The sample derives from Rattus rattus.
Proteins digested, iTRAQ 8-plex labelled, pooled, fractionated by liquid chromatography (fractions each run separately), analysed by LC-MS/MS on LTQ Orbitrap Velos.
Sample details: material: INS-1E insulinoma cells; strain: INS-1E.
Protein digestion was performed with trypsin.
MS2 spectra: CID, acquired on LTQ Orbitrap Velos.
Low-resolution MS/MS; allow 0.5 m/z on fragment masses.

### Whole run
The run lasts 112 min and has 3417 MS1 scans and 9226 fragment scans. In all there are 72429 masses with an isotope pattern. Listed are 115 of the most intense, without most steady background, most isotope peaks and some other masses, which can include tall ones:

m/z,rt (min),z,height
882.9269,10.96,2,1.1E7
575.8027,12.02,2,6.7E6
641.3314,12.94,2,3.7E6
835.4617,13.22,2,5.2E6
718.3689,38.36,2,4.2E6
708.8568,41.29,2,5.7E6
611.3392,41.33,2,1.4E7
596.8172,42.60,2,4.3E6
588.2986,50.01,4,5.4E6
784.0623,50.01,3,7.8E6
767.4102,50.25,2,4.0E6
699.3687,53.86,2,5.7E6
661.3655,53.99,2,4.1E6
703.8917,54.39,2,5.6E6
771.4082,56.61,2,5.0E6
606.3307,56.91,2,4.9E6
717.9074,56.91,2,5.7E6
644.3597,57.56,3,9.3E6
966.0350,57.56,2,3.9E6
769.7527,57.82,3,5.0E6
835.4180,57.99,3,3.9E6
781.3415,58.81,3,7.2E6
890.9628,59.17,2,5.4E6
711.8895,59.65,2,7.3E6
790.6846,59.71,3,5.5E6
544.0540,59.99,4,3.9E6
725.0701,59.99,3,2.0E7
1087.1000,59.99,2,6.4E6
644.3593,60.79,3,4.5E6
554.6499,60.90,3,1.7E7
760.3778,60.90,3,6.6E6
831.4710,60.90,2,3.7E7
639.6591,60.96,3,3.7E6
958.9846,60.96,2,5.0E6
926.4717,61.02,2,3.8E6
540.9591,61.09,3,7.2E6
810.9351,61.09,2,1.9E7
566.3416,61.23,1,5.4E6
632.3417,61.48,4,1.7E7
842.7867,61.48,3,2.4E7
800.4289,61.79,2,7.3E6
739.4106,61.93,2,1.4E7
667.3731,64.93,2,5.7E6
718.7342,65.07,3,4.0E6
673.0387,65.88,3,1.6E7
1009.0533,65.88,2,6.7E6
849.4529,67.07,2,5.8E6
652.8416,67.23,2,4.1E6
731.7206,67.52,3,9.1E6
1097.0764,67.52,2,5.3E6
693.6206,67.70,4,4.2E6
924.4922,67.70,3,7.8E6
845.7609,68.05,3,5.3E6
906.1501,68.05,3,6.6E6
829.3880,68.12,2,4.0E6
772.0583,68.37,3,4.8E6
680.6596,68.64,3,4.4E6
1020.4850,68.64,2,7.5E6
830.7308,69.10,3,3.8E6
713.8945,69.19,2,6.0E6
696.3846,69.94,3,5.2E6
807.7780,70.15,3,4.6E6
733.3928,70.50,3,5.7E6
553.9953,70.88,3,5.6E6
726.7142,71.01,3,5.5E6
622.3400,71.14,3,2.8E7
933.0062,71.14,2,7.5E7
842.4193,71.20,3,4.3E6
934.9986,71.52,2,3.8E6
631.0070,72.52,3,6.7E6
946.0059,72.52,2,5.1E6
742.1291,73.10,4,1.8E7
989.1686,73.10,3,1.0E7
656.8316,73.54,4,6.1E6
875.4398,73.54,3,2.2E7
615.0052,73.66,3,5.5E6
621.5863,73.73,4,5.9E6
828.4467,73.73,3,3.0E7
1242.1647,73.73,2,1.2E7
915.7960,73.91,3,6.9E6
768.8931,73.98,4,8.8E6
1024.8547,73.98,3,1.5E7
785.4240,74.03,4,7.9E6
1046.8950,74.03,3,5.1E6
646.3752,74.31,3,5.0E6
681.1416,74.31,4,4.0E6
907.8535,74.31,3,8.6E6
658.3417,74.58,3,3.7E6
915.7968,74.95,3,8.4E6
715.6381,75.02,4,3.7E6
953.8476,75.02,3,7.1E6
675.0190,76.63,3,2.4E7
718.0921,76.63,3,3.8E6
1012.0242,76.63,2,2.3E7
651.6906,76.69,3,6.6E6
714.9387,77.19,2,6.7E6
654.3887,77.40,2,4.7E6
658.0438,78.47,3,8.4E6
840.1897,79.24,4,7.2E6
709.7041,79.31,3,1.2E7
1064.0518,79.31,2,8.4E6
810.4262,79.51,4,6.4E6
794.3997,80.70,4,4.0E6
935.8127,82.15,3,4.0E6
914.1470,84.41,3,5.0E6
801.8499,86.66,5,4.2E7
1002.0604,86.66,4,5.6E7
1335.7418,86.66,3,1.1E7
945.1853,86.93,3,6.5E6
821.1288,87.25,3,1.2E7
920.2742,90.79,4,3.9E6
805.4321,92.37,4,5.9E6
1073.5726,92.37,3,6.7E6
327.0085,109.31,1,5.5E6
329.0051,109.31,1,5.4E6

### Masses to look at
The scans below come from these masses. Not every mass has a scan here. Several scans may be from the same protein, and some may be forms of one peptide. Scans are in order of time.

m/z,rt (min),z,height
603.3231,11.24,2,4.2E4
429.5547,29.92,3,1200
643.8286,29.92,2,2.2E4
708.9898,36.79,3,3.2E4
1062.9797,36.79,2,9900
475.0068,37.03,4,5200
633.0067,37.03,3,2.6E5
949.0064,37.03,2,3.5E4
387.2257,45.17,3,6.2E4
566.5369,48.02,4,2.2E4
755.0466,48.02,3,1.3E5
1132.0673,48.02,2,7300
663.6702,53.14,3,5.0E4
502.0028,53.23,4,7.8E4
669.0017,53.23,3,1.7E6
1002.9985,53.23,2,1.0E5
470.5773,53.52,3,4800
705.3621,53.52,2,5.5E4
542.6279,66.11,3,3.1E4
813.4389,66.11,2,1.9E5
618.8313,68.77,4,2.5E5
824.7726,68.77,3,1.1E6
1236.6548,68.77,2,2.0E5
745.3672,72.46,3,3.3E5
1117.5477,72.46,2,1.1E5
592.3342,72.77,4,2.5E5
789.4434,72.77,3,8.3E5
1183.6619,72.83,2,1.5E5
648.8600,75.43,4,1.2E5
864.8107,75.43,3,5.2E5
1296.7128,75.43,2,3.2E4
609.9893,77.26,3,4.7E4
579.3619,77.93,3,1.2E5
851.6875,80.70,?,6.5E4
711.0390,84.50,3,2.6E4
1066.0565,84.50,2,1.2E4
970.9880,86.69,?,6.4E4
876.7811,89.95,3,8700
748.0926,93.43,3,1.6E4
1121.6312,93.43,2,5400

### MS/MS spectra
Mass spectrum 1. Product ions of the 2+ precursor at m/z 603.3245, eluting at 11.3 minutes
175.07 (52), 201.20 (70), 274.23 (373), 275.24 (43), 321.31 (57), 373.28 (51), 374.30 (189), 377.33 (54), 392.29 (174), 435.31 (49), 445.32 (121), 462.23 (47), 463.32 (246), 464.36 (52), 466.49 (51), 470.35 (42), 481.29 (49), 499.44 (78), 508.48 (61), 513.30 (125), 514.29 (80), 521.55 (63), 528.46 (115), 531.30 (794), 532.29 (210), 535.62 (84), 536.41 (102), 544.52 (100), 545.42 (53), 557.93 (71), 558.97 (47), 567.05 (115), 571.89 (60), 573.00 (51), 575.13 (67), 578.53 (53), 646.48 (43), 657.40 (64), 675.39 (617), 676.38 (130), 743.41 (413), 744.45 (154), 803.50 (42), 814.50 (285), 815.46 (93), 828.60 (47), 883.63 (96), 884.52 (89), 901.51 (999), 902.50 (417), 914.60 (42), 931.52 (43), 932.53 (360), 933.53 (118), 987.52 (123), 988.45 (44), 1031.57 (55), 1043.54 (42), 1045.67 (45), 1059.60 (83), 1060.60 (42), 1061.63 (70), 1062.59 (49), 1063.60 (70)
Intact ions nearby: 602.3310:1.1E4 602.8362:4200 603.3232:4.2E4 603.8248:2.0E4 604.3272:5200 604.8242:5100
Assigned peaks: 175.07 y1 +R; 274.23 y2 +V; 531.30 y4 +QE; 646.48 y5 +D; 743.41 y6 +P; 814.50 y7 +A; 392.29 b1 +(+304.21)-S; 463.32 b2 +A; 675.39 b4 +PD; 803.50 b5 +Q; 932.53 b6 +E; 1031.57 b7 +V; 513.30 y4-H2O; 445.32 b2-H2O; 657.40 b4-H2O; 914.60 b6-H2O; 435.31 a2; 464.36 b2 M+1; 676.38 b4 M+1; 744.45 y6 M+1; 815.46 y7 M+1; 933.53 b6 M+1
Matches:
1) (+304.21)-SAPDQEVR | very high, 99%

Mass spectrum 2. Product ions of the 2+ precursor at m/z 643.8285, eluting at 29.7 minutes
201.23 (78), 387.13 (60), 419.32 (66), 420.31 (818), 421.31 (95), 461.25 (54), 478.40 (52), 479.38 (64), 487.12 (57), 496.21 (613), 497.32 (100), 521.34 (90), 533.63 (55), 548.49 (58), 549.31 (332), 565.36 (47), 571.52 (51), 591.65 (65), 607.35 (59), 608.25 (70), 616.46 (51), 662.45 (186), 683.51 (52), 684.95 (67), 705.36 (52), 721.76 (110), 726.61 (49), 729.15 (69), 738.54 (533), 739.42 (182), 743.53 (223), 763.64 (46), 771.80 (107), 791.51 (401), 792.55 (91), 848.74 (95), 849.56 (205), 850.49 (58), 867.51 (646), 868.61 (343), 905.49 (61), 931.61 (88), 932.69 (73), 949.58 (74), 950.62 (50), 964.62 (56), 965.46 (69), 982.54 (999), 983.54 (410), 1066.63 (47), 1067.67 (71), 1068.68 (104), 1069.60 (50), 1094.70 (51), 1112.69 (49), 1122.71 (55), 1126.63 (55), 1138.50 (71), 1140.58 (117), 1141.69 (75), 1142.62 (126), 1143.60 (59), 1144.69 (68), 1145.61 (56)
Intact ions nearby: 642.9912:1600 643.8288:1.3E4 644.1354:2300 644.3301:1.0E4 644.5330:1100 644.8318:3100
Assigned peaks: 496.21 y4; 738.54 y6 +LE; 867.51 y7 +E; 420.31 b1 +(+304.21)-D; 549.31 b2 +E; 662.45 b3 +L; 791.51 b4 +E; 949.58 b6 +GT; 1112.69 b7 +Y; 478.40 y4-H2O; 479.38 y4-NH3; 607.35 y5-H2O; 849.56 y7-H2O; 931.61 b6-H2O; 1094.70 b7-H2O; 521.34 a2; 497.32 y4 M+1; 739.42 y6 M+1; 792.55 b4 M+1; 868.61 y7 M+1; 950.62 b6 M+1
Matches:
1) (+304.21)-DELEGTYR | very high, 99%

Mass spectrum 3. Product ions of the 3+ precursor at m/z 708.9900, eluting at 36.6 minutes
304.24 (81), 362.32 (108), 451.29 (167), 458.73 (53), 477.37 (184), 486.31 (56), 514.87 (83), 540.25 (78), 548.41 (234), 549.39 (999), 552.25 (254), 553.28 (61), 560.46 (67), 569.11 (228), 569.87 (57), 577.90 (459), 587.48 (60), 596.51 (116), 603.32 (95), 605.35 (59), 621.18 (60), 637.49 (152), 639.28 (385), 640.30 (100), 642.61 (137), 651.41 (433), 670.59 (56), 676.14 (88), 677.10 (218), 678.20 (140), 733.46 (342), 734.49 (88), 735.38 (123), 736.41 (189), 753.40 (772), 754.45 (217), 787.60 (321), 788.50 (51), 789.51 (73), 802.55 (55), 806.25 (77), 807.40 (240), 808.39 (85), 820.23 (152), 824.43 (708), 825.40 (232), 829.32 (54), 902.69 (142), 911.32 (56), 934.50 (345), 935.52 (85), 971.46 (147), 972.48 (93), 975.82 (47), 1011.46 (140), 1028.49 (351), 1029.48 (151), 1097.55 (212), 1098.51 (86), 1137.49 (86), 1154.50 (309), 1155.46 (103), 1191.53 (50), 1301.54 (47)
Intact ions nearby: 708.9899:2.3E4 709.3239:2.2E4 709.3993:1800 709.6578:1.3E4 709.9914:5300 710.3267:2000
Assigned peaks: 304.24 y2 +ER; 451.29 y3 +M(+15.99); 552.25 y4 +T; 639.28 y5 +S; 753.40 y6 +N; 824.43 y7 +A; 971.46 y8 +F; 486.31 y8^2; 1028.49 y9 +G; 514.87 y9^2; 1191.53 y10 +Y; 596.51 y10^2; 789.51 y14^2; 362.32 b1 +(+304.21)-G; 548.41 b3 +N(+0.98)A; 605.35 b4 +G; 733.46 b5 +Q; 934.50 b7 +SN; 1097.55 b8 +Y; 549.39 b8^2; 1154.50 b9 +G; 577.90 b9^2; 1301.54 b10 +F; 651.41 b10^2; 787.60 b13^2 +ANS; 911.32 b15^2 +TM(+15.99); 736.41 y6-NH3; 807.40 y7-NH3; 1011.46 y9-NH3; 802.55 b6-H2O; 540.25 b8-H2O^2; 902.69 b15-H2O^2; 477.37 b2 or y8-H2O^2; 553.28 y4 M+1; 640.30 y5 M+1; 734.49 b5 M+1; 754.45 y6 M+1; 808.39 y7-NH3 M+1; 825.40 y7 M+1; 935.52 b7 M+1; 972.48 y8 M+1; 1029.48 y9 M+1; 1098.51 b8 M+1; 1155.46 b9 M+1
Matches:
1) (+304.21)-GN(+0.98)AGQSNYGFANSTM(+15.99)ER | high, 95%

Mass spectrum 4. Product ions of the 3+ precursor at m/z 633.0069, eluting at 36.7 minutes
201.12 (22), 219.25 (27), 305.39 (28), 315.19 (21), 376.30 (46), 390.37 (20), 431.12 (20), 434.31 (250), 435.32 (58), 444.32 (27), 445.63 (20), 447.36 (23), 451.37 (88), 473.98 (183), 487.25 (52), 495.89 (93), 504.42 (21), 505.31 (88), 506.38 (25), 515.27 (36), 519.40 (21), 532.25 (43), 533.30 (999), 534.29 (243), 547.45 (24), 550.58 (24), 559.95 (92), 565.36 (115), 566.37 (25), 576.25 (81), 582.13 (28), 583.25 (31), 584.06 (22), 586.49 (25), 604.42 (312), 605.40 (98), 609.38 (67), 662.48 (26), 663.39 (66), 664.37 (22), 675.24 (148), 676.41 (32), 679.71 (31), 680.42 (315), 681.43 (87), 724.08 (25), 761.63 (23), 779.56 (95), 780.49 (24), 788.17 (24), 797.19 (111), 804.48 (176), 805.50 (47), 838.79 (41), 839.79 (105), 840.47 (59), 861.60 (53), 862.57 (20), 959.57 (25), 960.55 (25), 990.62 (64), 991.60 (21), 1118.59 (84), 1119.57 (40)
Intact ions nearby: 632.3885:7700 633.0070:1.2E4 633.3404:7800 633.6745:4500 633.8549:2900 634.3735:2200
Assigned peaks: 451.37 y1 +K(+304.21); 565.36 y2 +N; 680.42 y3 +D; 779.56 y4 +V; 390.37 y4^2; 376.30 b1 +(+304.21)-A; 447.36 b2 +A; 576.25 b3 +E; 804.48 b5 +VE; 861.60 b6 +G; 990.62 b7 +E; 495.89 b7^2; 1118.59 b8 +Q; 559.95 b8^2; 609.38 b9^2 +V; 724.08 b11^2 +DN; 434.31 y1-NH3; 662.48 y3-H2O; 663.39 y3-NH3; 435.32 y1-NH3 M+1; 566.37 y2 M+1; 664.37 y3-NH3 M+1; 681.43 y3 M+1; 780.49 y4 M+1; 805.50 b5 M+1; 862.57 b6 M+1; 991.60 b7 M+1; 1119.57 b8 M+1
Matches:
1) (+304.21)-AAEVEGEQVDNK(+304.21) | very high, 99%

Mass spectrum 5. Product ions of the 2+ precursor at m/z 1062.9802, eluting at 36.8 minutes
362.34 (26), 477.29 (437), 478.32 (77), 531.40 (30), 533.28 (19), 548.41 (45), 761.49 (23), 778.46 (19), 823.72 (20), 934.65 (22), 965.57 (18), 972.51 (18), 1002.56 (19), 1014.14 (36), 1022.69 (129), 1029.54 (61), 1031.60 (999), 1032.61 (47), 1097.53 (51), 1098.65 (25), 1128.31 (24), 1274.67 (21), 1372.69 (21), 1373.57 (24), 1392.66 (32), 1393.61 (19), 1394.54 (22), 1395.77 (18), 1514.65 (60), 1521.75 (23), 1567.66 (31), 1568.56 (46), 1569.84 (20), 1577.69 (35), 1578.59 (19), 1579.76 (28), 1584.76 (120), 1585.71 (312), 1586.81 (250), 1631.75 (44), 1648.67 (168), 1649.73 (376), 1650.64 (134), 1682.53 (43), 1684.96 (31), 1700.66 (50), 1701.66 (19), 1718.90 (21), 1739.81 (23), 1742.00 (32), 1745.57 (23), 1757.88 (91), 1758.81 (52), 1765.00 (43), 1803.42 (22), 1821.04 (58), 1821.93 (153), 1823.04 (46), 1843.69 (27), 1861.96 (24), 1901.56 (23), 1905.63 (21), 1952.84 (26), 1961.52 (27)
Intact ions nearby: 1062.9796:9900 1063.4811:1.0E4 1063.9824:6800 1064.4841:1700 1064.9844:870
Same neutral mass as scan 3, in a different charge state and at about the same time. Recurring here: that scan's b1, b3, b7 and b8.
Assigned peaks: 1392.66 y12; 1577.69 y14 +GQ; 1648.67 y15 +A; 362.34 b1 +(+304.21)-G; 477.29 b2 +N(+0.98); 548.41 b3 +A; 934.65 b7; 1097.53 b8 +Y; 1372.69 b11 +GFA; 1821.93 b15; 1631.75 y15-NH3; 531.40 b3-NH3; 478.32 b2 M+1; 1098.65 b8 M+1; 1393.61 y12 M+1; 1578.59 y14 M+1; 1823.04 b15 M+1
Matches:
1) (+304.21)-GN(+0.98)AGQSNYGFANSTM(+15.99)ER | very high, 98%

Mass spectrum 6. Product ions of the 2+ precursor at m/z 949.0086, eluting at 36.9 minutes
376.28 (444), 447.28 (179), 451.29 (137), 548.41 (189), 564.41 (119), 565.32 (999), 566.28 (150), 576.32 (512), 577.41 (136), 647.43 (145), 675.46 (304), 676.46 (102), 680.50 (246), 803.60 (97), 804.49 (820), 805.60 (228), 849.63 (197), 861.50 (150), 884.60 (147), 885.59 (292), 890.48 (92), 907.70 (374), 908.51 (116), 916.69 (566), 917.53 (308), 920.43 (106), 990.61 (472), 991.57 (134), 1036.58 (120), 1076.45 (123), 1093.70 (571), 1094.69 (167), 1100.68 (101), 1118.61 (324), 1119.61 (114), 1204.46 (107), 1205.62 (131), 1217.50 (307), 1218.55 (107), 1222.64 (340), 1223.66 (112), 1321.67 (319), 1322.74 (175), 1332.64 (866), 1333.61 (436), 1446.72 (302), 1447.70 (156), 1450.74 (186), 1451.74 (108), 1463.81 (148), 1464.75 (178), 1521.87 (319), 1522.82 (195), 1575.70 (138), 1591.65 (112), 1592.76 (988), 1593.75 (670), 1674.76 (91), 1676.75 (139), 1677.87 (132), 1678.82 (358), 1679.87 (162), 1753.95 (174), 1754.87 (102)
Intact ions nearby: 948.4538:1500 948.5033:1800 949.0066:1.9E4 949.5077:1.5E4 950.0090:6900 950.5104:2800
The same neutral mass as scan 4, at another charge and at about the same time. The peaks in common include scan 4's b3, b5, b6, b7, b8, y1, y2 and y3.
Assigned peaks: 451.29 y1 +K(+304.21); 565.32 y2 +N; 680.50 y3 +D; 907.70 y5 +QV; 1036.58 y6 +E; 1093.70 y7 +G; 1222.64 y8 +E; 1321.67 y9 +V; 1450.74 y10 +E; 1521.87 y11 +A; 376.28 b1 +(+304.21)-A; 447.28 b2 +A; 576.32 b3 +E; 675.46 b4 +V; 804.49 b5 +E; 861.50 b6 +G; 990.61 b7 +E; 1118.61 b8 +Q; 1217.50 b9 +V; 1332.64 b10 +D; 1446.72 b11 +N; 890.48 y5-NH3; 1205.62 y8-NH3; 1100.68 b8-H2O; 647.43 a4; 548.41 a3 or y2-NH3; 566.28 y2 M+1; 577.41 b3 M+1; 676.46 b4 M+1; 805.60 b5 M+1; 908.51 y5 M+1; 991.57 b7 M+1; 1094.69 y7 M+1; 1119.61 b8 M+1; 1218.55 b9 M+1; 1223.66 y8 M+1; 1322.74 y9 M+1; 1333.61 b10 M+1; 1447.70 b11 M+1; 1451.74 y10 M+1; 1522.82 y11 M+1
Matches:
1) (+304.21)-AAEVEGEQVDNK(+304.21) | very high, 99%

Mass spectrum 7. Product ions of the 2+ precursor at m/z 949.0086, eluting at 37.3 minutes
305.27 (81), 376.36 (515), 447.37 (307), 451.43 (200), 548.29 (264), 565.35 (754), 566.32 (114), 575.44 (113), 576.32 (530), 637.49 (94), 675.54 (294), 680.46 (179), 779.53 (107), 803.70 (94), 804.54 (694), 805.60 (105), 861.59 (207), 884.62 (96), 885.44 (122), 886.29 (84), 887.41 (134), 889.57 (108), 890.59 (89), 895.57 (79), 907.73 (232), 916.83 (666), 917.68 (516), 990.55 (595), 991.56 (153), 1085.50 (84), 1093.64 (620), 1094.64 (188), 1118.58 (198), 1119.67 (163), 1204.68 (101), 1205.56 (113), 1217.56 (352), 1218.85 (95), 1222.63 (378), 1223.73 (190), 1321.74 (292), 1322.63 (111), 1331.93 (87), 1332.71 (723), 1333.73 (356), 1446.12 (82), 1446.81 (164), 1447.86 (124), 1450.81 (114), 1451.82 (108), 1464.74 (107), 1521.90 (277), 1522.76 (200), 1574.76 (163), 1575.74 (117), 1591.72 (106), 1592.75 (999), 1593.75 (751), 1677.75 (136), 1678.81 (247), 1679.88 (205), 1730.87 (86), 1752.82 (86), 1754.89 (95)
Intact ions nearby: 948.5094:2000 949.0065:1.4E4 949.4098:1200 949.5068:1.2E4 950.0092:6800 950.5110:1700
The same precursor as scan 6 and at about the same time. The peaks in common include that scan's y2, y3, y5, y7, y8, y9, y10 and y11.
Assigned peaks: 451.43 y1 +K(+304.21); 565.35 y2 +N; 680.46 y3 +D; 779.53 y4 +V; 907.73 y5 +Q; 1093.64 y7 +GE; 1222.63 y8 +E; 1321.74 y9 +V; 1450.81 y10 +E; 1521.90 y11 +A; 376.36 b1 +(+304.21)-A; 447.37 b2 +A; 576.32 b3 +E; 675.54 b4 +V; 804.54 b5 +E; 861.59 b6 +G; 990.55 b7 +E; 1118.58 b8 +Q; 1217.56 b9 +V; 1332.71 b10 +D; 1446.81 b11 +N; 889.57 y5-H2O; 1204.68 y8-H2O; 548.29 a3 or y2-NH3; 566.32 y2 M+1; 805.60 b5 M+1; 991.56 b7 M+1; 1094.64 y7 M+1; 1119.67 b8 M+1; 1223.73 y8 M+1; 1322.63 y9 M+1; 1333.73 b10 M+1; 1447.86 b11 M+1; 1451.82 y10 M+1; 1522.76 y11 M+1
Matches:
1) (+304.21)-AAEVEGEQVDNK(+304.21) | very high, 99%

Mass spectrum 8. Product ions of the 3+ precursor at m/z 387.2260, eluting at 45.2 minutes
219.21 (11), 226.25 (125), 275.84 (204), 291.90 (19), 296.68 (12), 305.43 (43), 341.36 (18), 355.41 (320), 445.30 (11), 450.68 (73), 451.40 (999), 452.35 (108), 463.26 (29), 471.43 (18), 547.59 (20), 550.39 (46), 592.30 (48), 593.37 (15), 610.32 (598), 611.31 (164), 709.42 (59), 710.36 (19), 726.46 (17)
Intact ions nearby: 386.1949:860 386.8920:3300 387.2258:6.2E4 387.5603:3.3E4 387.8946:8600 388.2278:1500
Assigned peaks: none
Matches: not identified

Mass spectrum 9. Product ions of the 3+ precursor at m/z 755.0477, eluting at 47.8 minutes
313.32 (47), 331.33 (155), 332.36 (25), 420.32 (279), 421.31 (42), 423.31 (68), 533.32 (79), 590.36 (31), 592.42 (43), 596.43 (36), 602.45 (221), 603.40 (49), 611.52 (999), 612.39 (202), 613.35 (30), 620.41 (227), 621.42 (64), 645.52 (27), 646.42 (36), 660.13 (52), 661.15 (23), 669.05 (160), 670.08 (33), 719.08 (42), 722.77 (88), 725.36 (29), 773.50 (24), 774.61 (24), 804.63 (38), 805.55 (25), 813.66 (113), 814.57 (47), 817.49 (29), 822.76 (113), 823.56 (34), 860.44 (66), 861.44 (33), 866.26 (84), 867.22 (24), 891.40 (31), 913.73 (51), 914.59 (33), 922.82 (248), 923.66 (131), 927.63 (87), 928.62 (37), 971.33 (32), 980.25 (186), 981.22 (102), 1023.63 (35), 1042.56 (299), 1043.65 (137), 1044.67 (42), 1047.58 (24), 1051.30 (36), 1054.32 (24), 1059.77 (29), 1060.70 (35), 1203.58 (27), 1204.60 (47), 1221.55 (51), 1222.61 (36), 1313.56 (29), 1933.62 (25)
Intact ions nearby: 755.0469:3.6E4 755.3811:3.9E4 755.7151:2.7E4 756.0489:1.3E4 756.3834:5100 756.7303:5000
Assigned peaks: 331.33 y2 +RR; 1221.55 y11; 611.52 y11^2; 669.05 y12^2 +N(+0.98); 725.36 y13^2 +L; 822.76 y15^2 +PP; 866.26 y16^2 +S; 922.82 y17^2 +L; 420.32 b1 +(+304.21)-D; 533.32 b2 +L; 620.41 b3 +S; 927.63 b6 +PPL; 1042.56 b7 +N(+0.98); 817.49 b13^2; 313.32 y2-H2O; 860.44 y7-NH3; 1203.58 y11-H2O; 1204.60 y11-NH3; 813.66 y15-H2O^2; 592.42 a3; 602.45 y11-H2O^2 or b3-H2O; 421.31 b1 M+1; 621.42 b3 M+1; 861.44 y7-NH3 M+1; 928.62 b6 M+1; 1043.65 b7 M+1; 1222.61 y11 M+1
Matches:
1) (+304.21)-DLSPPLN(+0.98)GSTVSC(+57.02)SPDRR | very high, 99%

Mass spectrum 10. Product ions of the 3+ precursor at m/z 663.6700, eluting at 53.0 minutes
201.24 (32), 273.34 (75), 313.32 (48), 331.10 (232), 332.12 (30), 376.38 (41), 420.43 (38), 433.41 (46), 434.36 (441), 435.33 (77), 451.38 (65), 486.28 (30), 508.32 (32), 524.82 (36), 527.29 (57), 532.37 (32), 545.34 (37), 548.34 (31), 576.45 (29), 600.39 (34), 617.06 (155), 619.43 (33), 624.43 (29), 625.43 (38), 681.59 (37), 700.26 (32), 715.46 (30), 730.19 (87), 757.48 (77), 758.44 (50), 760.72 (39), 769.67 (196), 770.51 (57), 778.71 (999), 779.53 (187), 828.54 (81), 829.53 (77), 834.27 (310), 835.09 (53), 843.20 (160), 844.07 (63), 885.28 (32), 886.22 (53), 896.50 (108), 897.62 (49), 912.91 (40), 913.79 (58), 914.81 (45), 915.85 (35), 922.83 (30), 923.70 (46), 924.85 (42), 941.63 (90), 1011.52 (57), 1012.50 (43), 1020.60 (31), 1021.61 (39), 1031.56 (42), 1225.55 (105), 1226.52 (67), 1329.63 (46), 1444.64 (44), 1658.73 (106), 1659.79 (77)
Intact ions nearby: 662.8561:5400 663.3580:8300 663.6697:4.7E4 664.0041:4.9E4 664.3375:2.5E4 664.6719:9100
Assigned peaks: 545.34 y4; 273.34 y4^2; 331.10 y5^2 +D; 524.82 y8^2 +W(+15.99)AD; 617.06 y10^2 +AI; 681.59 y11^2 +E; 730.19 y12^2 +P; 778.71 y13^2 +P; 434.36 b1 +(+304.21)-E; 828.54 b5; 941.63 b6 +I; 1329.63 b9 +W(+15.99)AD; 1444.64 b10 +D; 1658.73 b12 +VD; 313.32 y2-H2O; 527.29 y4-H2O; 1031.56 y8-NH3; 769.67 y13-H2O^2; 600.39 a3; 435.33 b1 M+1; 1659.79 b12 M+1
Matches:
1) (+304.21)-EPPEAIW(+15.99)ADDVDRR | moderate, 70%

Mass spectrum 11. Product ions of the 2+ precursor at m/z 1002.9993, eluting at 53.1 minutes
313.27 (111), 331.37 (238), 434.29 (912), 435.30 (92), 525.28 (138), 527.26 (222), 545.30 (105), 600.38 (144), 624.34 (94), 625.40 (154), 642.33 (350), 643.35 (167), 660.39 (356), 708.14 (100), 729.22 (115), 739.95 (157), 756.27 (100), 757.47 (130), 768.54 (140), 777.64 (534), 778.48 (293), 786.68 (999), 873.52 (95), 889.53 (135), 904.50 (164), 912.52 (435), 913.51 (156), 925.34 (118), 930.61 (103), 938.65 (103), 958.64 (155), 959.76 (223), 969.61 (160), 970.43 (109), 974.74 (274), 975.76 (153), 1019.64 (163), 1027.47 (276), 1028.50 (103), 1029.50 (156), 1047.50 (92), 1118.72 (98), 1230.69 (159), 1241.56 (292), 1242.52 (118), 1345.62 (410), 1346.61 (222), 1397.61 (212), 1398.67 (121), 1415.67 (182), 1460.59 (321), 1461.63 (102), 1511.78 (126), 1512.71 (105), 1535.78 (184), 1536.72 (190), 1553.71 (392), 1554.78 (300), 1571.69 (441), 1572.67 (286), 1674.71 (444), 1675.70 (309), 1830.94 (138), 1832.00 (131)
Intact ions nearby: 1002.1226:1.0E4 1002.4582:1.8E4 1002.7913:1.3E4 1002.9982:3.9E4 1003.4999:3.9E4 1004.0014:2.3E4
Assigned peaks: 331.37 y2 +RR; 545.30 y4 +VD; 660.39 y5 +D; 1571.69 y13; 786.68 y13^2; 434.29 b1 +(+304.21)-E; 757.47 b4 +PPE; 1230.69 b8; 1345.62 b9 +D; 1460.59 b10 +D; 1674.71 b12 +VD; 1830.94 b13 +R; 313.27 y2-H2O; 527.26 y4-H2O; 642.33 y5-H2O; 1047.50 y8-NH3; 777.64 y13-H2O^2; 600.38 a3; 435.30 b1 M+1; 643.35 y5-H2O M+1; 1346.61 b9 M+1; 1461.63 b10 M+1; 1572.67 y13 M+1; 1675.70 b12 M+1; 1832.00 b13 M+1
Matches:
1) (+304.21)-EPPEAIW(+31.99)ADDVDRR | high, 85%

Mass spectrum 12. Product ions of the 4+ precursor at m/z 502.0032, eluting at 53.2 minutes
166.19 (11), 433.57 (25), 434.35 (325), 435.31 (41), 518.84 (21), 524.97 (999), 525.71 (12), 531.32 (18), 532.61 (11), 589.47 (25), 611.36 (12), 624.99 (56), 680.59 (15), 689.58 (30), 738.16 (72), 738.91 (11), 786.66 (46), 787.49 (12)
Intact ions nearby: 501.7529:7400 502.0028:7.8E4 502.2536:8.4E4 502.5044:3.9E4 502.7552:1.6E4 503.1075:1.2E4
Assigned peaks: 589.47 y9^2; 624.99 y10^2 +A; 689.58 y11^2 +E; 738.16 y12^2 +P; 786.66 y13^2 +P; 524.97 y13^3; 434.35 b1 +(+304.21)-E; 531.32 b2 +P; 435.31 b1 M+1
Matches:
1) (+304.21)-EPPEAIW(+31.99)ADDVDRR | moderate, 80%

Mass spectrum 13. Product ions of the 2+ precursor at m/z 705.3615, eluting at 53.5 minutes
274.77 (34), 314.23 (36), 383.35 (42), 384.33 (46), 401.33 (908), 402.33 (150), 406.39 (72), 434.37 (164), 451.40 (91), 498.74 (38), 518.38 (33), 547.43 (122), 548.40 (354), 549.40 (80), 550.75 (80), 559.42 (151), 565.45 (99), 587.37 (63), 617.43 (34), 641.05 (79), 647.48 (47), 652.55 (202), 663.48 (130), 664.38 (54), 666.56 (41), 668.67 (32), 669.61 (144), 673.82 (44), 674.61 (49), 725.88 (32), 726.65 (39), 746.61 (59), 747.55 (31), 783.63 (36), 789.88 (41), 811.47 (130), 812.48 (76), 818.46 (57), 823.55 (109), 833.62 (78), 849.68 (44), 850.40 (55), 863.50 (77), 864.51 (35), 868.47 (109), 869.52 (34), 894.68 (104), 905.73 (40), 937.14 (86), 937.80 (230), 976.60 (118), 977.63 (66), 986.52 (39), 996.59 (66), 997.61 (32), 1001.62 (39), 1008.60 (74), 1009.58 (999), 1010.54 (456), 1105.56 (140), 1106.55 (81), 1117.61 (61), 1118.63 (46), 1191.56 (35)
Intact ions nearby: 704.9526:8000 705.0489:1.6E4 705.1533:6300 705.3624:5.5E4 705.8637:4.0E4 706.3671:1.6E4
Assigned peaks: 401.33 y3 +PER; 587.37 y5 +AD; 863.50 y7 +FE; 976.60 y8 +L; 434.37 b1 +(+304.21)-E; 547.43 b2 +L; 823.55 b4 +FE; 894.68 b5 +A; 1009.58 b6 +D; 383.35 y3-H2O; 384.33 y3-NH3; 406.39 a1; 666.56 a3; 402.33 y3 M+1; 864.51 y7 M+1; 977.63 y8 M+1; 1010.54 b6 M+1
Matches:
1) (+304.21)-ELFEADPER | very high, 98%

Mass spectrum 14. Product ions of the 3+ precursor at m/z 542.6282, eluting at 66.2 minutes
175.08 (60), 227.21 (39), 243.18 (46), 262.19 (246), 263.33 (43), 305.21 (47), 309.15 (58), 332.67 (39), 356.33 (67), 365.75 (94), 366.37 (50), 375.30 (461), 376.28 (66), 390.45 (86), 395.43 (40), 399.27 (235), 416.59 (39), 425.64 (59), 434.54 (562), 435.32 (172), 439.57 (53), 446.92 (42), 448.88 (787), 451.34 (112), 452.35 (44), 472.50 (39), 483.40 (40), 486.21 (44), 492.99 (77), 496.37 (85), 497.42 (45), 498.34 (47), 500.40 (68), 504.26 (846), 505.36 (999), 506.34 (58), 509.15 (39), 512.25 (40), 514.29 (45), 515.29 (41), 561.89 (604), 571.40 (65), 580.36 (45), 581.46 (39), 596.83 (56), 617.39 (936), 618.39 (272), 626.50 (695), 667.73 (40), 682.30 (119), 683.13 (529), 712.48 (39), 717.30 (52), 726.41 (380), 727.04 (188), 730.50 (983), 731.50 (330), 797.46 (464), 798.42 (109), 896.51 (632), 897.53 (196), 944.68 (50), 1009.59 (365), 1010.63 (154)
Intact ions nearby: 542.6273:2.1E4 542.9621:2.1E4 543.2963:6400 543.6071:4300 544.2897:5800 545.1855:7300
Assigned peaks: 175.08 y1 +R; 262.19 y2 +S; 375.30 y3 +I; 504.26 y4 +E; 617.39 y5 +L; 309.15 y5^2; 730.50 y6 +L; 365.75 y6^2; 944.68 y8 +DV; 596.83 y10^2 +TM(+15.99); 682.30 b3 +(+304.21)-ETM(+15.99); 797.46 b4 +D; 399.27 b4^2; 896.51 b5 +V; 448.88 b5^2; 1009.59 b6 +L; 505.36 b6^2; 561.89 b7^2 +L; 626.50 b8^2 +E; 683.13 b9^2 +I; 726.41 b10^2 +S; 712.48 y6-H2O; 496.37 b6-H2O^2; 376.28 y3 M+1; 618.39 y5 M+1; 731.50 y6 M+1; 798.42 b4 M+1; 897.53 b5 M+1; 1010.63 b6 M+1
Matches:
1) (+304.21)-ETM(+15.99)DVLLEISR | very high, 99%

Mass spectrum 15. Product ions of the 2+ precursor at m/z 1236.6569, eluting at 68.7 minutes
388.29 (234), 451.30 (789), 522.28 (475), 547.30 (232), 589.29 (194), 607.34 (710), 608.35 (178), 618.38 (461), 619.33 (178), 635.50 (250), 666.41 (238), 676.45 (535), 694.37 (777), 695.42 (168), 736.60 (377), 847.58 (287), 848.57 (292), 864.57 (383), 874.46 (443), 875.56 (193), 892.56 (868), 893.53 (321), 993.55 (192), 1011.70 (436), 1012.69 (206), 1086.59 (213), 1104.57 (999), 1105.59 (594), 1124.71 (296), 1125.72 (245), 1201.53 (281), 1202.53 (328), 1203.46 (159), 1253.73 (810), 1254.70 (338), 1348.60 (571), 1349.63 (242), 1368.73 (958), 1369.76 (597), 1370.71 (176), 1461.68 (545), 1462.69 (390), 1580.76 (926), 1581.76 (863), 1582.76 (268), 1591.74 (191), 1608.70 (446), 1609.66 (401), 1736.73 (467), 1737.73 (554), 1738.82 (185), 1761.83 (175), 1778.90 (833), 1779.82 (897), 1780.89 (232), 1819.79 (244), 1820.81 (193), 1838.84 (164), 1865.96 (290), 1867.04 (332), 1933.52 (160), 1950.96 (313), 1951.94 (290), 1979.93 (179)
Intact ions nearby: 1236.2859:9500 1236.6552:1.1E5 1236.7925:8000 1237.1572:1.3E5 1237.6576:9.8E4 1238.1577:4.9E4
Assigned peaks: 451.30 y1 +K(+304.21); 522.28 y2 +A; 635.50 y3 +L; 736.60 y4 +T; 864.57 y5 +Q; 1011.70 y6 +F; 1124.71 y7 +L; 1253.73 y8 +E; 1368.73 y9 +D; 1580.76 y11 +PD; 1778.90 y13 +PT; 1865.96 y14 +S; 1979.93 y15 +N; 607.34 b3 +(+304.21)-TSN; 694.37 b4 +S; 892.56 b6 +PT; 1104.57 b8 +PD; 1348.60 b10 +DE; 1461.68 b11 +L; 1608.70 b12 +F; 1736.73 b13 +Q; 1950.96 b15 +TL; 847.58 y5-NH3; 993.55 y6-H2O; 1761.83 y13-NH3; 589.29 b3-H2O; 874.46 b6-H2O; 1086.59 b8-H2O; 1201.53 b9-H2O; 1202.53 b9-NH3; 1591.74 b12-NH3; 1819.79 b14-H2O; 666.41 a4; 618.38 y3-NH3 or y8-H2O^2; 608.35 b3 M+1; 695.42 b4 M+1; 875.56 b6-H2O M+1; 893.53 b6 M+1; 1012.69 y6 M+1; 1105.59 b8 M+1; 1125.72 y7 M+1; 1203.46 b9-NH3 M+1; 1254.70 y8 M+1; 1349.63 b10 M+1; 1369.76 y9 M+1; 1462.69 b11 M+1; 1581.76 y11 M+1; 1609.66 b12 M+1; 1737.73 b13 M+1; 1779.82 y13 M+1; 1867.04 y14 M+1; 1951.94 b15 M+1
Matches:
1) (+304.21)-TSNSPTPDDELFQTLAK(+304.21) | very high, 99%

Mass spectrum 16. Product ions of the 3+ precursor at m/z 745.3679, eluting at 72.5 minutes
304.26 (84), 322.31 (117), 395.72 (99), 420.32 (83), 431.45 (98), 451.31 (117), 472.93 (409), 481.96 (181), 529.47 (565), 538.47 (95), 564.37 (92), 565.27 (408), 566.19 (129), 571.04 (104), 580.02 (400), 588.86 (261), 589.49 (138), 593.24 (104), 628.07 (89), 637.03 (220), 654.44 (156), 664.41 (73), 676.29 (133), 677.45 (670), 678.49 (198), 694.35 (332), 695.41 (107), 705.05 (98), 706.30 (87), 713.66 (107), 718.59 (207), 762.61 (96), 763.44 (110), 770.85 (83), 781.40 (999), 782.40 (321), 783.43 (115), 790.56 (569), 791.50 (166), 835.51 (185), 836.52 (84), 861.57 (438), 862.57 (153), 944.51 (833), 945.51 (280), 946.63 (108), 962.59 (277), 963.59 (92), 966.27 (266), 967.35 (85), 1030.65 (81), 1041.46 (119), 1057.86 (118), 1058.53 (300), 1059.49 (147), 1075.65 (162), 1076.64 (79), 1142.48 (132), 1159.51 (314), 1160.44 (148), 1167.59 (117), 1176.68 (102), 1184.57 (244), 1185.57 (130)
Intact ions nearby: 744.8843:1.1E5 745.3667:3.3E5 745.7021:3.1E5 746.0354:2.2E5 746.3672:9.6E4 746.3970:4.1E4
Assigned peaks: 304.26 y2 +ER; 451.31 y3 +M(+15.99); 565.27 y4 +N; 694.35 y5 +E; 781.40 y6 +S; 944.51 y7 +Y; 472.93 y7^2; 1058.53 y8 +N; 1159.51 y9 +T; 420.32 b1 +(+304.21)-D; 564.37 b3 +SG; 677.45 b4 +I; 790.56 b5 +I; 861.57 b6 +A; 962.59 b7 +T; 1075.65 b8 +L; 538.47 b8^2; 1176.68 b9 +T; 588.86 b9^2; 835.51 b13^2; 966.27 b15^2 +NM(+15.99); 1030.65 b16^2 +E; 676.29 y5-H2O; 1041.46 y8-NH3; 1142.48 y9-NH3; 718.59 b11-H2O^2; 529.47 b8-H2O^2 or y8^2; 580.02 b9-H2O^2 or y9^2; 637.03 y10^2 or b10-H2O^2; 566.19 y4 M+1; 678.49 b4 M+1; 695.41 y5 M+1; 782.40 y6 M+1; 791.50 b5 M+1; 862.57 b6 M+1; 945.51 y7 M+1; 963.59 b7 M+1; 1059.49 y8 M+1; 1076.64 b8 M+1; 1160.44 y9 M+1
Matches:
1) (+304.21)-DSGIIATLTNYSENM(+15.99)ER | very high, 99%

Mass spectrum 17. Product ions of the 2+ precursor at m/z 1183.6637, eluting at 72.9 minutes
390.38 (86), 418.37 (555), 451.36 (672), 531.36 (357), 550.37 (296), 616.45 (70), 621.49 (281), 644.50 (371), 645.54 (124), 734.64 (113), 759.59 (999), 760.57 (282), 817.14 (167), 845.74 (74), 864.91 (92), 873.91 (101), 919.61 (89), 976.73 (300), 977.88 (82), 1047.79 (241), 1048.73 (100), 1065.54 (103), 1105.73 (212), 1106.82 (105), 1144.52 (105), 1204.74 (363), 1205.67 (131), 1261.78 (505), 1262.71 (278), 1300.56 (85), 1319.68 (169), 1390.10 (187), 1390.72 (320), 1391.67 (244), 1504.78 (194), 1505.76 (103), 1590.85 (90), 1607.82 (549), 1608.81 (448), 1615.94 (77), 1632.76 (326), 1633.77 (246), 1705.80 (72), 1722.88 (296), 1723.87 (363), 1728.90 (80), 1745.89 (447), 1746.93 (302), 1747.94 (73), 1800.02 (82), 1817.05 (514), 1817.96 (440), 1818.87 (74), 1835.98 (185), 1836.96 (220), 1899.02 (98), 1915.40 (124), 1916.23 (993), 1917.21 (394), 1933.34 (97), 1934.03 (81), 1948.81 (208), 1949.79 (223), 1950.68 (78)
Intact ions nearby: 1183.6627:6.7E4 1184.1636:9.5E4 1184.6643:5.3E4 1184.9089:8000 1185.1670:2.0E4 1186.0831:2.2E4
Assigned peaks: 451.36 y1 +K(+304.21); 550.37 y2 +V; 621.49 y3 +A; 734.64 y4 +L; 976.73 y6 +NQ; 1105.73 y7 +E; 1204.74 y8 +V; 1319.68 y9 +D; 1607.82 y11 +C(+57.02)Q; 1722.88 y12 +D; 1835.98 y13 +L; 418.37 b1 +(+304.21)-L; 531.36 b2 +L; 644.50 b3 +L; 759.59 b4 +D; 919.61 b5 +C(+57.02); 1047.79 b6 +Q; 1261.78 b8 +DV; 1390.72 b9 +E; 1504.78 b10 +N; 1632.76 b11 +Q; 1745.89 b12 +L; 1817.05 b13 +A; 1916.23 b14 +V; 845.74 y5-NH3; 1590.85 y11-NH3; 1705.80 y12-NH3; 1144.52 b7-H2O; 1615.94 b11-NH3; 1728.90 b12-NH3; 1800.02 b13-NH3; 1899.02 b14-NH3; 390.38 a1; 616.45 a3; 645.54 b3 M+1; 760.57 b4 M+1; 977.88 y6 M+1; 1048.73 b6 M+1; 1106.82 y7 M+1; 1205.67 y8 M+1; 1262.71 b8 M+1; 1391.67 b9 M+1; 1505.76 b10 M+1; 1608.81 y11 M+1; 1633.77 b11 M+1; 1723.87 y12 M+1; 1746.93 b12 M+1; 1817.96 b13 M+1; 1836.96 y13 M+1; 1917.21 b14 M+1
Matches:
1) (+304.21)-LLLDC(+57.02)QDVENQLAVK(+304.21) | very high, 99%

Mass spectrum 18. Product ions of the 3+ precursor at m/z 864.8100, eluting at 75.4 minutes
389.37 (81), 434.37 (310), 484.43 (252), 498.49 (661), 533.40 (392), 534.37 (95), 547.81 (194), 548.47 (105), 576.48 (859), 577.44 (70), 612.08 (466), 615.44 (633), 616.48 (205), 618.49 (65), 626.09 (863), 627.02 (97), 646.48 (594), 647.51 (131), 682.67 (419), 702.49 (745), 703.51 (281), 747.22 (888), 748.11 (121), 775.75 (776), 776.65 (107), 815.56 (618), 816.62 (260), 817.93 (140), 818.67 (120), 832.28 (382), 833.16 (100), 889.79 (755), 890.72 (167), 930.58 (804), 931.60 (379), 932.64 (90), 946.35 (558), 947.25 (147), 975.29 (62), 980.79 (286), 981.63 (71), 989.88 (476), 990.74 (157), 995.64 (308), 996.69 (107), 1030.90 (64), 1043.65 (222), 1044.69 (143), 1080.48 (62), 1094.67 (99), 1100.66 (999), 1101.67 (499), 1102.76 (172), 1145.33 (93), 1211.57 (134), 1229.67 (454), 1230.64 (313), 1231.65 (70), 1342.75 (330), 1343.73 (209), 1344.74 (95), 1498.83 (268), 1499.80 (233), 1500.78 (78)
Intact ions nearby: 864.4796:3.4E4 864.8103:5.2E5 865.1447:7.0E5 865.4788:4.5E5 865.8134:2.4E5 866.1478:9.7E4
Assigned peaks: 389.37 y3 +ITR; 615.44 y5 +PE; 702.49 y6 +S; 815.56 y7 +L; 930.58 y8 +D; 1043.65 y9 +I; 1100.66 y10 +G; 1229.67 y11 +E; 1342.75 y12 +L; 1498.83 y14 +GV; 1030.90 y19^2; 1080.48 y20^2 +V; 434.37 b1 +(+304.21)-E; 533.40 b2 +V; 646.48 b3 +L; 995.64 b6 +PDH; 498.49 b6^2; 1094.67 b7 +V; 547.81 b7^2; 576.48 b8^2 +G; 626.09 b9^2 +V; 682.67 b10^2 +L; 747.22 b11^2 +E; 775.75 b12^2 +G; 832.28 b13^2 +I; 889.79 b14^2 +D; 946.35 b15^2 +L; 989.88 b16^2 +S; 980.79 b16-H2O^2; 618.49 a3; 534.37 b2 M+1; 616.48 y5 M+1; 647.51 b3 M+1; 703.51 y6 M+1; 816.62 y7 M+1; 931.60 y8 M+1; 996.69 b6 M+1; 1044.69 y9 M+1; 1101.67 y10 M+1; 1230.64 y11 M+1; 1343.73 y12 M+1; 1499.80 y14 M+1
Matches:
1) (+304.21)-EVLPDHVGVLEGIDLSPEITR | very high, 99%

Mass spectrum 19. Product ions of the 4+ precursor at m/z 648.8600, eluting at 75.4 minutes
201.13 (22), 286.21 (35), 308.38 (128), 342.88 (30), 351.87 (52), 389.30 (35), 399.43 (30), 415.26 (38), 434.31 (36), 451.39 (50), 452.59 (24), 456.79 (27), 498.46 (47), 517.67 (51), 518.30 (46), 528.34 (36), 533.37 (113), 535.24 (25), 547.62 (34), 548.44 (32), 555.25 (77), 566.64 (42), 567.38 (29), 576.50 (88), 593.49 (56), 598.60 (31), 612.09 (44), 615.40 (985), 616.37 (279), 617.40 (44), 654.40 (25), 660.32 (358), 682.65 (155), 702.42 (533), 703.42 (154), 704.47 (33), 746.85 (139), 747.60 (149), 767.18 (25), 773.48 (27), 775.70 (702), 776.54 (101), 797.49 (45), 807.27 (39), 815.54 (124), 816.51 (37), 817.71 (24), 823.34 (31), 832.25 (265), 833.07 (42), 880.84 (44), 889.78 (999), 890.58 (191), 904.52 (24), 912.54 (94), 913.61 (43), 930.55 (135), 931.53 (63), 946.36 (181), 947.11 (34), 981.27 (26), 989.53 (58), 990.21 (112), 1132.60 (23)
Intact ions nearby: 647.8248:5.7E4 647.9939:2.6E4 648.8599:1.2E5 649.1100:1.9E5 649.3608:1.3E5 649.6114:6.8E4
Same neutral mass as scan 18, in a different charge state and at about the same time. Shared peaks include that scan's b14^2, b15^2, b16^2, y3, y5, y6, y7 and y8.
Assigned peaks: 389.30 y3 +ITR; 518.30 y4 +E; 615.40 y5 +P; 308.38 y5^2; 702.42 y6 +S; 815.54 y7 +L; 930.55 y8 +D; 434.31 b1 +(+304.21)-E; 533.37 b2 +V; 576.50 b8^2; 682.65 b10^2 +VL; 746.85 b11^2 +E; 775.70 b12^2 +G; 832.25 b13^2 +I; 889.78 b14^2 +D; 946.36 b15^2 +L; 989.53 b16^2 +S; 797.49 y7-H2O; 912.54 y8-H2O; 616.37 y5 M+1; 703.42 y6 M+1; 816.51 y7 M+1; 913.61 y8-H2O M+1; 931.53 y8 M+1
Matches:
1) (+304.21)-EVLPDHVGVLEGIDLSPEITR | very high, 99%

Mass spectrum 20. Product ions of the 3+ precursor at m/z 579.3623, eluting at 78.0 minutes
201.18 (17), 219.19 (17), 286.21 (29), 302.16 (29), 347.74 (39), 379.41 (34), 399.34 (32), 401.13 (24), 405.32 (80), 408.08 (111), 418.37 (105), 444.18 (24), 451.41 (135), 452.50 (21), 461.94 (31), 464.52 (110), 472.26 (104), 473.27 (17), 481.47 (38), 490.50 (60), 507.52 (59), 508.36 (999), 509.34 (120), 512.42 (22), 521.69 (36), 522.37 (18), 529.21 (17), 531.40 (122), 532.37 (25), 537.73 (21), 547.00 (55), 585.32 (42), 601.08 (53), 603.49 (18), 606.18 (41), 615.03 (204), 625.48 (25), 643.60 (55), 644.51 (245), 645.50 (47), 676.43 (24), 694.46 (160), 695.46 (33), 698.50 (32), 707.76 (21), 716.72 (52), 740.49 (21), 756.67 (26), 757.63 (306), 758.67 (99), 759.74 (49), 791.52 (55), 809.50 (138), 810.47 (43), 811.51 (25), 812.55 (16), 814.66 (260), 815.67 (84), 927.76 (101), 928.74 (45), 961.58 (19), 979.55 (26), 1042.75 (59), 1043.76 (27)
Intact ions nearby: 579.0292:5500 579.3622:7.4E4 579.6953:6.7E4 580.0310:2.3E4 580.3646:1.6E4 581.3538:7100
Assigned peaks: 451.41 y1 +K(+304.21); 508.36 y2 +G; 694.46 y4 +N(+0.98)A; 347.74 y4^2; 809.50 y5 +D; 405.32 y5^2; 461.94 y6^2 +L; 979.55 y7 +G; 547.00 y8^2 +L; 418.37 b1 +(+304.21)-I; 531.40 b2 +L; 644.51 b3 +L; 757.63 b4 +L; 814.66 b5 +G; 408.08 b5^2; 927.76 b6 +L; 464.52 b6^2; 1042.75 b7 +D; 615.03 b9^2 +N(+0.98)A; 643.60 b10^2 +G; 676.43 y4-H2O; 791.52 y5-H2O; 452.50 y1 M+1; 509.34 y2 M+1; 532.37 b2 M+1; 645.50 b3 M+1; 695.46 y4 M+1; 758.67 b4 M+1; 810.47 y5 M+1; 815.67 b5 M+1; 928.74 b6 M+1; 1043.76 b7 M+1
Matches:
1) (+304.21)-ILLLGLDN(+0.98)AGK(+304.21) | low, 50%
2) (+304.21)-ILILGLDN(+0.98)AGK(+304.21) | low, 45%

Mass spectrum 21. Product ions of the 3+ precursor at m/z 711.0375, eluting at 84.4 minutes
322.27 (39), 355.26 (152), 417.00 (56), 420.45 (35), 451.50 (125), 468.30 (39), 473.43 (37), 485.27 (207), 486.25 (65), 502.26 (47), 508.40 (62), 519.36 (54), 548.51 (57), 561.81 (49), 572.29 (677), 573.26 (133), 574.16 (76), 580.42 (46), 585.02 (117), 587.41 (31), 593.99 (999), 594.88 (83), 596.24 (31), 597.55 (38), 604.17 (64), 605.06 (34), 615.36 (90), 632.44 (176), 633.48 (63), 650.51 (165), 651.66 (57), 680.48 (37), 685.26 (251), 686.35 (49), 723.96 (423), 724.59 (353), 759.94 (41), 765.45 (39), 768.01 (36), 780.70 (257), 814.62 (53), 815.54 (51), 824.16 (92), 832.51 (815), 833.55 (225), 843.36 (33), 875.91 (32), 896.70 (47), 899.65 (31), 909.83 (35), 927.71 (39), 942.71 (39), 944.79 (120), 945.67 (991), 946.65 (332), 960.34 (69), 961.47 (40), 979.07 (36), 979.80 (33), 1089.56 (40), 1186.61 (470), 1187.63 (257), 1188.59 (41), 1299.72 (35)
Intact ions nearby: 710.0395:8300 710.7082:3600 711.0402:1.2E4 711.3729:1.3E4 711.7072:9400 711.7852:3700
Assigned peaks: 322.27 y2 +M(+15.99)R; 485.27 y3 +Y; 572.29 y4 +S; 685.26 y5 +L; 1089.56 y8 +EQF; 1186.61 y9 +P; 593.99 y9^2; 519.36 b2 +(+304.21)-DV; 632.44 b3 +L; 945.67 b6 +AEI; 723.96 b10^2; 780.70 b11^2 +L; 824.16 b12^2 +S; 979.07 b14^2 +YM(+15.99); 468.30 y3-NH3; 585.02 y9-H2O^2; 650.51 y10^2 or b9^2; 832.51 b5 or y6; 486.25 y3 M+1; 573.26 y4 M+1; 633.48 b3 M+1; 686.35 y5 M+1; 946.65 b6 M+1; 1187.63 y9 M+1
Matches:
1) (+304.21)-DVLAEIPEQFLSYM(+15.99)R | very high, 99%

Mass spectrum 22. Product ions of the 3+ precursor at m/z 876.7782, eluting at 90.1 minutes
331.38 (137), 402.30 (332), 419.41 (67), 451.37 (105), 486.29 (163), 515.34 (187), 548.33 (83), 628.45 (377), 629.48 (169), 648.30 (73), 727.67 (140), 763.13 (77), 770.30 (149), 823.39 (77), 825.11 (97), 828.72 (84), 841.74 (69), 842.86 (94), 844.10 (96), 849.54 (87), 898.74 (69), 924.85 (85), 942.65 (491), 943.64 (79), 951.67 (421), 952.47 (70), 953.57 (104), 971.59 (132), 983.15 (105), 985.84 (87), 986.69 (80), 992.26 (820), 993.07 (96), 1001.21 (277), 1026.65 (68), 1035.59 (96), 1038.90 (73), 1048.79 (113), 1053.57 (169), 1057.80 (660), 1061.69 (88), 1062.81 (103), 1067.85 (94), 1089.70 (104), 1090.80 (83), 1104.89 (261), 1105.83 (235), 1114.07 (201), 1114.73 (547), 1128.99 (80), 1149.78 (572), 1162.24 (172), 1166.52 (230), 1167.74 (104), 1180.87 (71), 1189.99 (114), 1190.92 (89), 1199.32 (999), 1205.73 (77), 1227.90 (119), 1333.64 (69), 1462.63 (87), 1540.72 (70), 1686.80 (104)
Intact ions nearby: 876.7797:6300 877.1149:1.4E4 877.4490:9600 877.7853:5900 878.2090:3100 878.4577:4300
Assigned peaks: 331.38 y3 +VGR; 402.30 y4 +A; 515.34 y5 +L; 628.45 y6 +L; 727.67 y7 +V; 828.72 y8 +T; 942.65 y9 +N; 1089.70 y10 +F; 1333.64 y12 +DE; 823.39 b5; 1053.57 b7 +ET; 1166.52 b8 +I; 648.30 b9^2 +E; 770.30 b11^2 +DE; 1686.80 b12 +F; 844.10 b12^2; 951.67 b14^2 +NT; 1001.21 b15^2 +V; 1057.80 b16^2 +L; 1114.07 b17^2 +L; 1149.78 b18^2 +A; 1199.32 b19^2 +V; 1227.90 b20^2 +G; 1035.59 b7-H2O; 992.26 b15-H2O^2; 1048.79 b16-H2O^2; 629.48 y6 M+1; 943.64 y9 M+1; 1090.80 y10 M+1
Matches:
1) (+304.21)-STNSEETIEDEFNTVLLAVGR | very high, 99%

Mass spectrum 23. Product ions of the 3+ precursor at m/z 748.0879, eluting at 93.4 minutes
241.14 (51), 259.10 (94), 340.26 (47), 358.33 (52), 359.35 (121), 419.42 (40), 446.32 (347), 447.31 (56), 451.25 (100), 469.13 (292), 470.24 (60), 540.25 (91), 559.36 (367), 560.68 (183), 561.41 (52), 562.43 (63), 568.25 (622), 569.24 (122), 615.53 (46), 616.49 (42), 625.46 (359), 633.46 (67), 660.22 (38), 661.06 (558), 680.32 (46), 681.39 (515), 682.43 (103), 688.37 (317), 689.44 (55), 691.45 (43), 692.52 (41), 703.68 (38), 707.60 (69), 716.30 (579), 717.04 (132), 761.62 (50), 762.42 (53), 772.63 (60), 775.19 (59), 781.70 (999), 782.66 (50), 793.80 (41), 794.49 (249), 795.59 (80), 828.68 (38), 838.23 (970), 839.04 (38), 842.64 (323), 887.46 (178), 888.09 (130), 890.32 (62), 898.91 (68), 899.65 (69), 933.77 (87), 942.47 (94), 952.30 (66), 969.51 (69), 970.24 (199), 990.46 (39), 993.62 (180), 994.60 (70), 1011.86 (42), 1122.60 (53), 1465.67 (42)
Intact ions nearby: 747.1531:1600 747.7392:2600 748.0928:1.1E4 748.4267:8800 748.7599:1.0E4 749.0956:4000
Assigned peaks: 451.25 y1 +K(+304.21); 993.62 y6; 1122.60 y7 +E; 933.77 y14^2; 560.68 b8^2; 625.46 b9^2 +E; 1465.67 b11 +SE; 681.39 y9-H2O^2; 887.46 b14-H2O^2; 838.23 b13-H2O^2 or y12-H2O^2; 994.60 y6 M+1
Matches:
1) (+304.21)-ASSLSLEQESERAVK(+304.21) | high, 95%

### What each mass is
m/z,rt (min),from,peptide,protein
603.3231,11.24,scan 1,(+304.21)-SAPDQEVR,Arl3
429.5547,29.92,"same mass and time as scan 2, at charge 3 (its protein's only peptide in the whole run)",(+304.21)-DELEGTYR,Dnmbp (rests on one peptide)
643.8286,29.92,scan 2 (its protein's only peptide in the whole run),(+304.21)-DELEGTYR,Dnmbp (rests on one peptide)
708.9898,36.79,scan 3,(+304.21)-GN(+0.98)AGQSNYGFANSTM(+15.99)ER,Fasn
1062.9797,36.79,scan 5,(+304.21)-GN(+0.98)AGQSNYGFANSTM(+15.99)ER,Fasn
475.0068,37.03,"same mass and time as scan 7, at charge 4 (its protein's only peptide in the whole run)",(+304.21)-AAEVEGEQVDNK(+304.21),Letm1 (rests on one peptide)
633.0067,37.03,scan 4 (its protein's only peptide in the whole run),(+304.21)-AAEVEGEQVDNK(+304.21),Letm1 (rests on one peptide)
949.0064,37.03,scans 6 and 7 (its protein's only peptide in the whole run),(+304.21)-AAEVEGEQVDNK(+304.21),Letm1 (rests on one peptide)
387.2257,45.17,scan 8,unknown,-
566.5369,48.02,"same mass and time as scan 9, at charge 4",(+304.21)-DLSPPLN(+0.98)GSTVSC(+57.02)SPDRR,Map1a
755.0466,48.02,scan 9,(+304.21)-DLSPPLN(+0.98)GSTVSC(+57.02)SPDRR,Map1a
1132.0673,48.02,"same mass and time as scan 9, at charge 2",(+304.21)-DLSPPLN(+0.98)GSTVSC(+57.02)SPDRR,Map1a
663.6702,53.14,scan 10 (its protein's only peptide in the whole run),(+304.21)-EPPEAIW(+15.99)ADDVDRR (uncertain),"Pklr, if the peptide is right (rests on one peptide)"
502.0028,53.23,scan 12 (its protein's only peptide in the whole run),(+304.21)-EPPEAIW(+31.99)ADDVDRR (uncertain),"Pklr, if the peptide is right (rests on one peptide)"
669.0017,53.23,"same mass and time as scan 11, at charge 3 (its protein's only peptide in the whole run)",(+304.21)-EPPEAIW(+31.99)ADDVDRR,Pklr (rests on one peptide)
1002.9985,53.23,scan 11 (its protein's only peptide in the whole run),(+304.21)-EPPEAIW(+31.99)ADDVDRR,Pklr (rests on one peptide)
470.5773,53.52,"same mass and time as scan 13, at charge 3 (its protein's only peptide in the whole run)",(+304.21)-ELFEADPER,Gpi (rests on one peptide)
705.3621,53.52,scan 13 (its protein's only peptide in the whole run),(+304.21)-ELFEADPER,Gpi (rests on one peptide)
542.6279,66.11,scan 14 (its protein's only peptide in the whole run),(+304.21)-ETM(+15.99)DVLLEISR,Mzt1 (rests on one peptide)
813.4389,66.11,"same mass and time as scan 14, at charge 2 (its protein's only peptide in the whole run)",(+304.21)-ETM(+15.99)DVLLEISR,Mzt1 (rests on one peptide)
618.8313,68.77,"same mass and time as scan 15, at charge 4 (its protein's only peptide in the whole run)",(+304.21)-TSNSPTPDDELFQTLAK(+304.21),Cpn1 (rests on one peptide)
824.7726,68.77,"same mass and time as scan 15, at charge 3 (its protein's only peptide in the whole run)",(+304.21)-TSNSPTPDDELFQTLAK(+304.21),Cpn1 (rests on one peptide)
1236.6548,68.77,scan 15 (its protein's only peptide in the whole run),(+304.21)-TSNSPTPDDELFQTLAK(+304.21),Cpn1 (rests on one peptide)
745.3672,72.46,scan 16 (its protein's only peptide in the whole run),(+304.21)-DSGIIATLTNYSENM(+15.99)ER,Tanc2 (rests on one peptide)
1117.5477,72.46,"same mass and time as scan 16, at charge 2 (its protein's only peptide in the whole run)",(+304.21)-DSGIIATLTNYSENM(+15.99)ER,Tanc2 (rests on one peptide)
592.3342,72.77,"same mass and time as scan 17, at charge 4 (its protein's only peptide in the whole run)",(+304.21)-LLLDC(+57.02)QDVENQLAVK(+304.21),Syne2 (rests on one peptide)
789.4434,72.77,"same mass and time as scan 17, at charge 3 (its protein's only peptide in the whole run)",(+304.21)-LLLDC(+57.02)QDVENQLAVK(+304.21),Syne2 (rests on one peptide)
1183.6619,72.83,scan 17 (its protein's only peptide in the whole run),(+304.21)-LLLDC(+57.02)QDVENQLAVK(+304.21),Syne2 (rests on one peptide)
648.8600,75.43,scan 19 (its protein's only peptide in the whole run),(+304.21)-EVLPDHVGVLEGIDLSPEITR,Epm2aip1 (rests on one peptide)
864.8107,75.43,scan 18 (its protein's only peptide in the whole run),(+304.21)-EVLPDHVGVLEGIDLSPEITR,Epm2aip1 (rests on one peptide)
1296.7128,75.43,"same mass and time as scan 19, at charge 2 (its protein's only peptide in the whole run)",(+304.21)-EVLPDHVGVLEGIDLSPEITR,Epm2aip1 (rests on one peptide)
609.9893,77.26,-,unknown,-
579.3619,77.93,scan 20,(+304.21)-ILLLGLDN(+0.98)AGK(+304.21) (I or L uncertain),Arl3 (or a close relative)
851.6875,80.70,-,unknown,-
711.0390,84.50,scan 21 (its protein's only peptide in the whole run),(+304.21)-DVLAEIPEQFLSYM(+15.99)R,Cpne8 (rests on one peptide)
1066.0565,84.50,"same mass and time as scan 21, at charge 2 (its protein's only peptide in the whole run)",(+304.21)-DVLAEIPEQFLSYM(+15.99)R,Cpne8 (rests on one peptide)
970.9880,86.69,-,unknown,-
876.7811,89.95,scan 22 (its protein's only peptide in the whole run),(+304.21)-STNSEETIEDEFNTVLLAVGR,Txnrd1 (rests on one peptide)
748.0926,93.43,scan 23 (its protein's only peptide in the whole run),(+304.21)-ASSLSLEQESERAVK(+304.21),Ncapd3 (rests on one peptide)
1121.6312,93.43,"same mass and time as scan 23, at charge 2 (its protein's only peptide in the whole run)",(+304.21)-ASSLSLEQESERAVK(+304.21),Ncapd3 (rests on one peptide)

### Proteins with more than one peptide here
- Scans 1 and 20: 2 peptides of ADP-ribosylation factor-like protein 3 (Arl3, P37996, Rattus norvegicus). These scans cover residues 12-30 of its 182 residues. 1 of the peptides could also come from a close relative.